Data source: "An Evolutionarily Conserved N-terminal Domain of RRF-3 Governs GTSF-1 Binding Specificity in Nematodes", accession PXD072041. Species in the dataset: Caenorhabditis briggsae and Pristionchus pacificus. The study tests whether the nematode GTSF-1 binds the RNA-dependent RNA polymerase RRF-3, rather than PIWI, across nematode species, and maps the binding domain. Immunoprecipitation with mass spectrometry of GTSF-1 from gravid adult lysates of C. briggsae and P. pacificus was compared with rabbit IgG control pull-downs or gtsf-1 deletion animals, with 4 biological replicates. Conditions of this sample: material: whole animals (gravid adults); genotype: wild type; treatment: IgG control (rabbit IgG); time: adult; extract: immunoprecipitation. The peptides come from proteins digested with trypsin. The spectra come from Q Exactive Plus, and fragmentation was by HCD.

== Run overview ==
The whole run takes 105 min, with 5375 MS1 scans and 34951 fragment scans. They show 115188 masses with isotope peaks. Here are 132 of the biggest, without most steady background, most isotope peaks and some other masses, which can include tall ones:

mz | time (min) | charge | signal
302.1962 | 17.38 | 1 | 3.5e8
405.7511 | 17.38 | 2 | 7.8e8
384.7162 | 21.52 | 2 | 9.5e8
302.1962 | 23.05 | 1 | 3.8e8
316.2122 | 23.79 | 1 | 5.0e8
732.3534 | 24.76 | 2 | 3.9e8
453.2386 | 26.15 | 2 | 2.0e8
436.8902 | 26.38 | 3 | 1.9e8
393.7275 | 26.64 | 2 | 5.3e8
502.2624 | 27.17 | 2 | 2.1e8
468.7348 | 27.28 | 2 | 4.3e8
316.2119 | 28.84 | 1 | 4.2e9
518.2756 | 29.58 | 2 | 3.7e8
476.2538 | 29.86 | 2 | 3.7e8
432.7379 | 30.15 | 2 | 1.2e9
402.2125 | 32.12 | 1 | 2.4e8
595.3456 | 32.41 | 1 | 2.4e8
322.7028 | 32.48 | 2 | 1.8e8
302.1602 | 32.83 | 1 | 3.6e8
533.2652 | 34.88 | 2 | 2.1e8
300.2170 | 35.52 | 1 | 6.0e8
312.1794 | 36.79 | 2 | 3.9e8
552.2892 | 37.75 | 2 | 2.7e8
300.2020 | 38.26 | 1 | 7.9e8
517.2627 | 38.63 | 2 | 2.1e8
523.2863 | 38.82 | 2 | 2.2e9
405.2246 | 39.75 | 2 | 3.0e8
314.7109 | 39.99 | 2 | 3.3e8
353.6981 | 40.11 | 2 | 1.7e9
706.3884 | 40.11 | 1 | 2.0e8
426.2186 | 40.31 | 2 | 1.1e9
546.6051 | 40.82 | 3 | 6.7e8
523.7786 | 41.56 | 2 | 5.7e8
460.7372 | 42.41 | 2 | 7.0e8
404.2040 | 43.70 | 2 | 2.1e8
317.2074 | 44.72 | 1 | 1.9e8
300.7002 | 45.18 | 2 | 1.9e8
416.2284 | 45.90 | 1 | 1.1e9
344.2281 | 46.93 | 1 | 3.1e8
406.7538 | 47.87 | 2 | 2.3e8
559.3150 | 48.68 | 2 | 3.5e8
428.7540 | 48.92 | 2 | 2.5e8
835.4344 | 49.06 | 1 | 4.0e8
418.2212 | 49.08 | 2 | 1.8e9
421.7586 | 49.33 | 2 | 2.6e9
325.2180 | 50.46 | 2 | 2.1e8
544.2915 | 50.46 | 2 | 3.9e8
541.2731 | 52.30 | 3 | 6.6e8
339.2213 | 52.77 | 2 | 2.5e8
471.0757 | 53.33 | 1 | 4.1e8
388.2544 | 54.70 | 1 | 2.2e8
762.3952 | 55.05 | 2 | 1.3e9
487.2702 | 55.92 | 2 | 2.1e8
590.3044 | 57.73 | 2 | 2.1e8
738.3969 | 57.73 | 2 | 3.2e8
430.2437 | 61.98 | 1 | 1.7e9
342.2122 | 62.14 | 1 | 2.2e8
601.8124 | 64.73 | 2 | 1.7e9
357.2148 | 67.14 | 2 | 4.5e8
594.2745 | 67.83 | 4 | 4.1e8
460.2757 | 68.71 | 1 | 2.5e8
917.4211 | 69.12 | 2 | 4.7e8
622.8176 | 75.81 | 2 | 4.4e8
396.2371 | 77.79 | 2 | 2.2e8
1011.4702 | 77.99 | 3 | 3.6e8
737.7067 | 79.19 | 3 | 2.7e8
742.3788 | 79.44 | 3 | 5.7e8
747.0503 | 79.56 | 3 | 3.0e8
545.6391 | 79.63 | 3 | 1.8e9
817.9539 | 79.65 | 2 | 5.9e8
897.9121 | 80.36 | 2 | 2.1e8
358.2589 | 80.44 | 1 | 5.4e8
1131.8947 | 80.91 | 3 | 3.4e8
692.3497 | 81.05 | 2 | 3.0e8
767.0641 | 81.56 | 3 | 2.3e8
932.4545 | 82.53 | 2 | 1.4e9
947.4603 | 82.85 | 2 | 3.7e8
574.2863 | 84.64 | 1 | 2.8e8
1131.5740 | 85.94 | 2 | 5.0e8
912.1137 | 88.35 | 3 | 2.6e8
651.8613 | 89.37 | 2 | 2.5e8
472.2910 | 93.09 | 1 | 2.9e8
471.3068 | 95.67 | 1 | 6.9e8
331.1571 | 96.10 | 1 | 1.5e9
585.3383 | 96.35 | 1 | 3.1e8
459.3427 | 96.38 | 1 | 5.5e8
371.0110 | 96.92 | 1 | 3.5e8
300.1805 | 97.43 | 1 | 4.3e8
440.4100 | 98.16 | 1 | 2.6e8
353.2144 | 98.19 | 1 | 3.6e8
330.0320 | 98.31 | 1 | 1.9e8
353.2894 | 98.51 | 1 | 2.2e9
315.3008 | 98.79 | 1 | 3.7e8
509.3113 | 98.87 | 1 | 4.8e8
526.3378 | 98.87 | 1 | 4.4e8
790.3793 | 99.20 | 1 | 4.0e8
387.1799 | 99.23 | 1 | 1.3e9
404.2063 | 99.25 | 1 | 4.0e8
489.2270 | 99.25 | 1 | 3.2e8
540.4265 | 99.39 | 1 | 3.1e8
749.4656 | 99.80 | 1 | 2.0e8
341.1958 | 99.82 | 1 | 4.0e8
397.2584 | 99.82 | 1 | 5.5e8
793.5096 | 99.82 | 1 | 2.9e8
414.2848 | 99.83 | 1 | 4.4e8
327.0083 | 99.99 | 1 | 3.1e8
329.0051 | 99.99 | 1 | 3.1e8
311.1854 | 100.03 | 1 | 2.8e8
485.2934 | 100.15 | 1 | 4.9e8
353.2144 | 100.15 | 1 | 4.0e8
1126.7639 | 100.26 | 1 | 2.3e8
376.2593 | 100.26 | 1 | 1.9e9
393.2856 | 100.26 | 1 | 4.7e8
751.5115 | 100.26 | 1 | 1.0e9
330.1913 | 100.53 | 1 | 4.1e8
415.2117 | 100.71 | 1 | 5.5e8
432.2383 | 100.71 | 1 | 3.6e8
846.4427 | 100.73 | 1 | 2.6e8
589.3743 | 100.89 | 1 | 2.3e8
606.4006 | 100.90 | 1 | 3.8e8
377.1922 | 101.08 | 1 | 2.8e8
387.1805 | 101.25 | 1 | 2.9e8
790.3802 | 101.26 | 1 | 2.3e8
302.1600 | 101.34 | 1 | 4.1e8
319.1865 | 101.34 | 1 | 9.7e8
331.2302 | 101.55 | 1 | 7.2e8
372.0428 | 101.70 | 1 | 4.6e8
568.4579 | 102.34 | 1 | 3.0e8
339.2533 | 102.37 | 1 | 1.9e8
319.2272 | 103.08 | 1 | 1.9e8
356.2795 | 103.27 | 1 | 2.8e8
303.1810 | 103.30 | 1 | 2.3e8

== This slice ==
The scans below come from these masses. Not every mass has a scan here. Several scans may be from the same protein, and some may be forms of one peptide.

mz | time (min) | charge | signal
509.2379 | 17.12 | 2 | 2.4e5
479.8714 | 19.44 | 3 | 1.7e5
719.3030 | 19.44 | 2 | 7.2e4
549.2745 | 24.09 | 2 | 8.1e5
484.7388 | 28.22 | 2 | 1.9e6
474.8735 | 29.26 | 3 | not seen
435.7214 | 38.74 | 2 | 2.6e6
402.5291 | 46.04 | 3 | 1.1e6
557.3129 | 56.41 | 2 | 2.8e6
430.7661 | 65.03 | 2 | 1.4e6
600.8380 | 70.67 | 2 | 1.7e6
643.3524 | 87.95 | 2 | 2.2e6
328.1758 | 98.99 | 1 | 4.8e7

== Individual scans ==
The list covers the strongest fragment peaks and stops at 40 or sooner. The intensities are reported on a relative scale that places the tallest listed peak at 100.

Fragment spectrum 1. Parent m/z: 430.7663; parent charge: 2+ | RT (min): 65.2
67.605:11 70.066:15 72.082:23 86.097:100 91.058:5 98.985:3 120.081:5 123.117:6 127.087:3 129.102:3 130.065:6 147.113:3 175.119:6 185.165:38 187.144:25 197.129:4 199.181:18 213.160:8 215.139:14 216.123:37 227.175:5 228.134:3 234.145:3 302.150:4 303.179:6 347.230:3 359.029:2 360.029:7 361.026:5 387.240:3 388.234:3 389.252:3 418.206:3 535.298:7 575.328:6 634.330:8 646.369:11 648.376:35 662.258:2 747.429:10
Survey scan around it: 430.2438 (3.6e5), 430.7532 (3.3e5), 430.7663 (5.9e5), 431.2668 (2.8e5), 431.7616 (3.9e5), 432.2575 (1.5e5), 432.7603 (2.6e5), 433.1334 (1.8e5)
ID: LVGPFISK
P(correct): 60%
Next best: none in contention
Source protein: Golgi apparatus protein 1 (WBGene00092438, A0A8R1U4X7, Pristionchus pacificus), if the peptide is right
Interpreted peaks: 70.066 (immonium P) | 72.082 (immonium V) | 86.097 (immonium L/I) | 120.081 (immonium F) | 129.102 (y1-H2O) | 147.113 (y1) | 185.165 (a2) | 213.160 (b2) | 234.145 (y2) | 302.150 (int GPF) | 347.230 (y3) | 648.376 (y6)

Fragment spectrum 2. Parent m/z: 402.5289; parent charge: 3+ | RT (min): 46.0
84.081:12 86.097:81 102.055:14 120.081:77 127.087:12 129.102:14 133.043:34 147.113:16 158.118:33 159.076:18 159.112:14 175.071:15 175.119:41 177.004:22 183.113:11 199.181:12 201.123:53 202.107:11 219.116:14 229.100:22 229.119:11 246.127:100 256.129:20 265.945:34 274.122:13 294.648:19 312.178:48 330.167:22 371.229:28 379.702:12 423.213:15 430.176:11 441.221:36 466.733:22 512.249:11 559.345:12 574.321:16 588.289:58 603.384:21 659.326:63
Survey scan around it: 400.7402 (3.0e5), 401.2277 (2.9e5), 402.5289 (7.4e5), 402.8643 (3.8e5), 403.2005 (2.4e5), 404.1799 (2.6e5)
ID: C(cam)LSSVAFEHR
P(correct): 99%
Next best: none in contention
Source protein: Golgi apparatus protein 1 (WBGene00092438, A0A8R1U4X7, Pristionchus pacificus)
Interpreted peaks: 86.097 (immonium L/I) | 102.055 (immonium E) | 120.081 (immonium F) | 133.043 (a1) | 175.071 (int SS) | 175.119 (y1) | 183.113 (int LS-H2O) | 201.123 (int LS) | 246.127 (a2) | 274.122 (b2) | 294.648 (y4²⁺) | 312.178 (y2) | 330.167 (y5²⁺) | 379.702 (y6²⁺) | 423.213 (y7²⁺) | 430.176 (b4-H2O) | 441.221 (y3) | 466.733 (y8²⁺) | 588.289 (y4) | 659.326 (y5)

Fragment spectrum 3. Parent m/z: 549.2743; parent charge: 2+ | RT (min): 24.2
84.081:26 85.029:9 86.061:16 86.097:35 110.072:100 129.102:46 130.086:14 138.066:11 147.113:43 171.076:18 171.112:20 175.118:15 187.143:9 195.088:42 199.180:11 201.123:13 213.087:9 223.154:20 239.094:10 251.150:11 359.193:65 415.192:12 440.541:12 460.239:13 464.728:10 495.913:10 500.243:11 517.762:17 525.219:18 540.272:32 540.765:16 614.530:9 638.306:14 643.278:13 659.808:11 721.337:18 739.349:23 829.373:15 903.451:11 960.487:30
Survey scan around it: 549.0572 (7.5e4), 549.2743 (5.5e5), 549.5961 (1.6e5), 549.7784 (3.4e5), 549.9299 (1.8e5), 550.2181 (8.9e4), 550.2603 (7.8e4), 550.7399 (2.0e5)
ID: HGC(cam)AVITPDK
P(correct): 99%
Next best: none in contention
Source protein: Golgi apparatus protein 1 (WBGene00092438, A0A8R1U4X7, Pristionchus pacificus)
Interpreted peaks: 84.081 (immonium K-NH3) | 86.097 (immonium L/I) | 110.072 (immonium H) | 129.102 (y1-H2O) | 130.086 (y1-NH3) | 147.113 (y1) | 171.112 (int AV) | 195.088 (b2) | 213.087 (int PD) | 359.193 (y3) | 460.239 (y4) | 525.219 (b5) | 540.272 (parent-H2O²⁺) | 540.765 (parent-NH3²⁺) | 638.306 (b6) | 721.337 (b7-H2O) | 739.349 (b7) | 903.451 (y8) | 960.487 (y9)

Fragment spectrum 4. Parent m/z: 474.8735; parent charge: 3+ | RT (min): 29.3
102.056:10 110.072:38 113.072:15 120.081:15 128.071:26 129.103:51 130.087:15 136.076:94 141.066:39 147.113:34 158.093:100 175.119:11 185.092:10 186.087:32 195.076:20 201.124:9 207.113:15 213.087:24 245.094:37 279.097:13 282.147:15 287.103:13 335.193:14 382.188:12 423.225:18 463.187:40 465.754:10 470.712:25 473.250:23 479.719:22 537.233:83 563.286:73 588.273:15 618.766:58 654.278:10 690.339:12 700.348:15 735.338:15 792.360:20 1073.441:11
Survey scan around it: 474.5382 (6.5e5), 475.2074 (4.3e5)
ID: NAYDEEHPMSTK via the M+1 peak
P(correct): 99%
Next best: none in contention
Source protein: Golgi apparatus protein 1 (WBGene00092438, A0A8R1U4X7, Pristionchus pacificus)
Interpreted peaks: 102.056 (immonium E) | 110.072 (immonium H) | 129.103 (y1-H2O) | 130.087 (y1-NH3) | 136.076 (immonium Y) | 147.113 (y1) | 158.093 (a2) | 186.087 (b2) | 279.097 (int YD) | 282.147 (y5²⁺) | 335.193 (y3) | 470.712 (y8-H2O²⁺) | 479.719 (y8²⁺) | 537.233 (y9²⁺) | 563.286 (y5) | 618.766 (y10²⁺) | 654.278 (y11²⁺) | 700.348 (y6)

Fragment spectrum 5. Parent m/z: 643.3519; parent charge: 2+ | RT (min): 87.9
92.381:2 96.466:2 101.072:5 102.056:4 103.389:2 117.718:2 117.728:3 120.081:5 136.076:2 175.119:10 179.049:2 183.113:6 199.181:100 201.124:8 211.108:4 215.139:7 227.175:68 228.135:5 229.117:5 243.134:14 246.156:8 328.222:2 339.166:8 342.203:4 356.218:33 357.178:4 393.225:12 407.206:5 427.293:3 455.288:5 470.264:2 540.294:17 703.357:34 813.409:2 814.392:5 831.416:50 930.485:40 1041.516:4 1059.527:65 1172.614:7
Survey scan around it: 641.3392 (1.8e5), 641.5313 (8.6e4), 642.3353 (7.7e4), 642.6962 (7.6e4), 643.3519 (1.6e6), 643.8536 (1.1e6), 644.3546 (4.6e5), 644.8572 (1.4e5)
ID: LLEVQYFFAR
P(correct): 99%
Next best: none in contention
Source protein: Golgi apparatus protein 1 (WBGene00092438, A0A8R1U4X7, Pristionchus pacificus)
Interpreted peaks: 101.072 (immonium Q) | 102.056 (immonium E) | 120.081 (immonium F) | 136.076 (immonium Y) | 175.119 (y1) | 199.181 (a2) | 201.124 (int EV-CO) | 211.108 (int EV-H2O) | 215.139 (int LE-CO) | 227.175 (b2) | 228.135 (int VQ) | 229.117 (int EV) | 243.134 (int LE) | 246.156 (y2) | 328.222 (a3) | 339.166 (int EVQ-H2O) | 342.203 (int LEV) | 356.218 (b3) | 357.178 (int EVQ) | 393.225 (y3) | 427.293 (a4) | 455.288 (b4) | 470.264 (int LEVQ) | 540.294 (y4) | 703.357 (y5) | 814.392 (y6-NH3) | 831.416 (y6) | 930.485 (y7) | 1041.516 (y8-H2O) | 1059.527 (y8) | 1172.614 (y9)

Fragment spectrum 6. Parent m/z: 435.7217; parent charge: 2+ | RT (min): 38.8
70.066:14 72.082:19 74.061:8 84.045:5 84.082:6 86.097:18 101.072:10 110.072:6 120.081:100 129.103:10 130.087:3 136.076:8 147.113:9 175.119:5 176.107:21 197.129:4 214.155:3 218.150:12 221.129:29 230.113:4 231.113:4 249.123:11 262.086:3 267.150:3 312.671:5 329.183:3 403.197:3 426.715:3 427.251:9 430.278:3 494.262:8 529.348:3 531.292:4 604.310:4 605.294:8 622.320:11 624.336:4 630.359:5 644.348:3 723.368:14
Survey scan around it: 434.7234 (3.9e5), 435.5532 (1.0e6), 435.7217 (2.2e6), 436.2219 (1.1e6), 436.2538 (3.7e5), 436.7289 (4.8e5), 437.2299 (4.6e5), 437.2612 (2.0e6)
ID: FTQFEAK
P(correct): 99%
Next best: none in contention
Source protein: Golgi apparatus protein 1 (WBGene00092438, A0A8R1U4X7, Pristionchus pacificus)
Interpreted peaks: 74.061 (immonium T) | 84.045 (immonium E-H2O) | 84.082 (immonium K-NH3) | 101.072 (immonium Q) | 120.081 (immonium F) | 129.103 (y1-H2O) | 130.087 (y1-NH3) | 147.113 (y1) | 218.150 (y2) | 221.129 (a2) | 230.113 (int TQ) | 231.113 (b2-H2O) | 249.123 (b2) | 329.183 (y3-H2O) | 426.715 (parent-H2O²⁺) | 494.262 (y4) | 604.310 (y5-H2O) | 605.294 (y5-NH3) | 622.320 (y5) | 723.368 (y6)

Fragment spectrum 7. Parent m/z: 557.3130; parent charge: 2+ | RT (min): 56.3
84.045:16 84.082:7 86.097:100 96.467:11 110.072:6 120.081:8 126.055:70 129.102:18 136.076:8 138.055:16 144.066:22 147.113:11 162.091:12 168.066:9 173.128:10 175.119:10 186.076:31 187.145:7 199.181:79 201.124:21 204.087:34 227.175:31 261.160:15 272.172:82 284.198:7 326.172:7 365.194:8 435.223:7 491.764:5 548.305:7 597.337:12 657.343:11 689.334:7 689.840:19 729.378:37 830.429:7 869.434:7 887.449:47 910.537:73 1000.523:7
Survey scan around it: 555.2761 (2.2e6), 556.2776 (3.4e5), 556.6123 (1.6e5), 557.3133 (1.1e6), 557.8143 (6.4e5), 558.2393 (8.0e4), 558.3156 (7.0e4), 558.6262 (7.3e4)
ID: LLGTPEDLQK
P(correct): 99%
Next best: none in contention
Source protein: Golgi apparatus protein 1 (WBGene00092438, A0A8R1U4X7, Pristionchus pacificus)
Interpreted peaks: 84.045 (immonium E-H2O) | 84.082 (immonium K-NH3) | 86.097 (immonium L/I) | 129.102 (y1-H2O) | 147.113 (y1) | 199.181 (a2) | 227.175 (b2) | 284.198 (b3) | 365.194 (y6²⁺) | 435.223 (y8-H2O²⁺) | 491.764 (y9-H2O²⁺) | 548.305 (parent-H2O²⁺) | 729.378 (y6) | 830.429 (y7) | 869.434 (y8-H2O) | 887.449 (y8) | 1000.523 (y9)

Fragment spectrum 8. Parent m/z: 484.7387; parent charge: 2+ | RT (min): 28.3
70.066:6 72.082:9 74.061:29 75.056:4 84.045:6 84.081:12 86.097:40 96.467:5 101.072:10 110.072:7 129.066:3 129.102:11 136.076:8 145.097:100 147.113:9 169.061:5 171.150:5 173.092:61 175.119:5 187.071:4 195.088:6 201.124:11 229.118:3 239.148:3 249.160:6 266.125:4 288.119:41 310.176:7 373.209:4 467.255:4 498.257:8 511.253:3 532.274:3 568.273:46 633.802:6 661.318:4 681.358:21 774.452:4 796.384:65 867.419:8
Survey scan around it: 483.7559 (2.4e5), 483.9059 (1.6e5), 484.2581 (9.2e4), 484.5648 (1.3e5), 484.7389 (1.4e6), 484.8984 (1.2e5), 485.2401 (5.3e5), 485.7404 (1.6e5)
ID: TADIGSNYK
P(correct): 99%
Next best: none in contention
Source protein: Golgi apparatus protein 1 (WBGene00092438, A0A8R1U4X7, Pristionchus pacificus)
Interpreted peaks: 74.061 (a1) | 84.081 (immonium K-NH3) | 86.097 (immonium L/I) | 129.102 (y1-H2O) | 136.076 (immonium Y) | 145.097 (a2) | 147.113 (y1) | 173.092 (b2) | 187.071 (int AD) | 201.124 (int DI-CO) | 229.118 (int DI) | 288.119 (b3) | 310.176 (y2) | 511.253 (y4) | 568.273 (y5) | 681.358 (y6) | 796.384 (y7) | 867.419 (y8)

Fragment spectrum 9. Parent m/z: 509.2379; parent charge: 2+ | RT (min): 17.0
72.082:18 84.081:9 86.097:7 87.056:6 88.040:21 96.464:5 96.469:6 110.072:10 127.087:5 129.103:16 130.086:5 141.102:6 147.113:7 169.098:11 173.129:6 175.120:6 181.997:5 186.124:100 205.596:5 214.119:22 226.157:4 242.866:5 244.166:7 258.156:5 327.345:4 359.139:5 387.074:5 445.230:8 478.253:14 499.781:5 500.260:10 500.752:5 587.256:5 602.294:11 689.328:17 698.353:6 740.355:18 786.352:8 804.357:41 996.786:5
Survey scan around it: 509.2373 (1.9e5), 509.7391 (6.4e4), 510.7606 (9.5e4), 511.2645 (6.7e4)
ID: NVDSPNM(ox)PK
P(correct): 90%
Next best: none in contention
Source protein: Golgi apparatus protein 1 (WBGene00092438, A0A8R1U4X7, Pristionchus pacificus)
Interpreted peaks: 72.082 (immonium V) | 84.081 (immonium K-NH3) | 87.056 (a1) | 88.040 (immonium D) | 129.103 (y1-H2O) | 130.086 (y1-NH3) | 147.113 (y1) | 186.124 (a2) | 214.119 (b2) | 226.157 (y2-H2O) | 244.166 (y2) | 359.139 (int PNM(ox)) | 602.294 (y5) | 689.328 (y6) | 740.355 (y7-CH4SO) | 786.352 (y7-H2O) | 804.357 (y7)

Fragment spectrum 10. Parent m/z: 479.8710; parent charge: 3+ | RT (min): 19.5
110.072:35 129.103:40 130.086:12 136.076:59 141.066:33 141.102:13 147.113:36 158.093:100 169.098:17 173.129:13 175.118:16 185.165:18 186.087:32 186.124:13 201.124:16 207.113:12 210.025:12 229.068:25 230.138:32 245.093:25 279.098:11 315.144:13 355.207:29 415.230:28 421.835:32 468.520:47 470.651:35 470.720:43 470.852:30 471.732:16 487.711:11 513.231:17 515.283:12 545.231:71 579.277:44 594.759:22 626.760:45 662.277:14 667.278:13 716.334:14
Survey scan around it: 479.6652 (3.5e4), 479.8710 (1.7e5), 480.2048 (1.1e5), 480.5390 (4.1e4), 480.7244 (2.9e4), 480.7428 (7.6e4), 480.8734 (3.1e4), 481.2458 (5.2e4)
ID: NAYDEEHPM(ox)STK
P(correct): 98%
Next best: none in contention
Source protein: Golgi apparatus protein 1 (WBGene00092438, A0A8R1U4X7, Pristionchus pacificus)
Interpreted peaks: 110.072 (immonium H) | 129.103 (y1-H2O) | 130.086 (y1-NH3) | 136.076 (immonium Y) | 147.113 (y1) | 158.093 (a2) | 186.087 (b2) | 245.093 (int PM(ox)) | 279.098 (int YD) | 487.711 (y8²⁺) | 513.231 (y9-CH4SO²⁺) | 515.283 (y5-CH4SO) | 545.231 (y9²⁺) | 579.277 (y5) | 594.759 (y10-CH4SO²⁺) | 626.760 (y10²⁺) | 662.277 (y11²⁺) | 716.334 (y6)

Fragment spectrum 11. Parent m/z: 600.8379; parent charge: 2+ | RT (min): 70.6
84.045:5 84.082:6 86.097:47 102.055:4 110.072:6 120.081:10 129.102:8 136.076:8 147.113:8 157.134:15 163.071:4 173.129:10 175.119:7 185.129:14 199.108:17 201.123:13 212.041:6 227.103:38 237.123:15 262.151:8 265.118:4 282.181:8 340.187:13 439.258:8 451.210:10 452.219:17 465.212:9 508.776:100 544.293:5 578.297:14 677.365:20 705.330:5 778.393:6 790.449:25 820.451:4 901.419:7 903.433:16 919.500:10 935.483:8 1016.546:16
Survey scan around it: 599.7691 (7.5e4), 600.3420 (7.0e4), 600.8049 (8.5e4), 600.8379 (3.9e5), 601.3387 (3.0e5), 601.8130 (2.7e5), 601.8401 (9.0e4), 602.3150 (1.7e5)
ID: IAPEIVLSC(cam)AK
P(correct): 99%
Next best: none in contention
Source protein: Golgi apparatus protein 1 (WBGene00092438, A0A8R1U4X7, Pristionchus pacificus)
Interpreted peaks: 84.045 (immonium E-H2O) | 84.082 (immonium K-NH3) | 86.097 (immonium L/I) | 102.055 (immonium E) | 129.102 (y1-H2O) | 147.113 (y1) | 157.134 (a2) | 185.129 (b2) | 199.108 (int PE-CO) | 201.123 (y2-NH3) | 227.103 (int PE) | 282.181 (b3) | 340.187 (int PEI) | 439.258 (int PEIV) | 465.212 (y4) | 508.776 (y9²⁺) | 544.293 (y10²⁺) | 578.297 (y5) | 677.365 (y6) | 790.449 (y7) | 919.500 (y8) | 1016.546 (y9)

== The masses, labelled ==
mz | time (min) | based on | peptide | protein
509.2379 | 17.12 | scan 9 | NVDSPNM(ox)PK | Golgi apparatus protein 1 (A0A8R1U4X7)
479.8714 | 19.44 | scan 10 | NAYDEEHPM(ox)STK | Golgi apparatus protein 1 (A0A8R1U4X7)
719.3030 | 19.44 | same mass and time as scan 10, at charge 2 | NAYDEEHPM(ox)STK | Golgi apparatus protein 1 (A0A8R1U4X7)
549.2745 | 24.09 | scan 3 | HGC(cam)AVITPDK | Golgi apparatus protein 1 (A0A8R1U4X7)
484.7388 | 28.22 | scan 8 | TADIGSNYK | Golgi apparatus protein 1 (A0A8R1U4X7)
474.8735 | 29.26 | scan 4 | NAYDEEHPMSTK via the M+1 peak | Golgi apparatus protein 1 (A0A8R1U4X7)
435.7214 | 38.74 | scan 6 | FTQFEAK | Golgi apparatus protein 1 (A0A8R1U4X7)
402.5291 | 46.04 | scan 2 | C(cam)LSSVAFEHR | Golgi apparatus protein 1 (A0A8R1U4X7)
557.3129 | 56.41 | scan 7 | LLGTPEDLQK | Golgi apparatus protein 1 (A0A8R1U4X7)
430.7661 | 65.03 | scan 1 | LVGPFISK (uncertain) | Golgi apparatus protein 1 (A0A8R1U4X7), if the peptide is right
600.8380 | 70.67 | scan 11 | IAPEIVLSC(cam)AK | Golgi apparatus protein 1 (A0A8R1U4X7)
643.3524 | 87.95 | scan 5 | LLEVQYFFAR | Golgi apparatus protein 1 (A0A8R1U4X7)
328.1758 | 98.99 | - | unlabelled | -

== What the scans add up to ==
- Scans 2, 3, 4, 5, 6, 7, 8, 9, 10 and 11: 9 peptides of Golgi apparatus protein 1 (WBGene00092438, A0A8R1U4X7, Pristionchus pacificus). These scans cover residues 260-269, 456-466, 515-523, 557-565, 571-580, 629-640, 710-716 and 812-831 of its 1233 residues. Scan 1 may belong here too.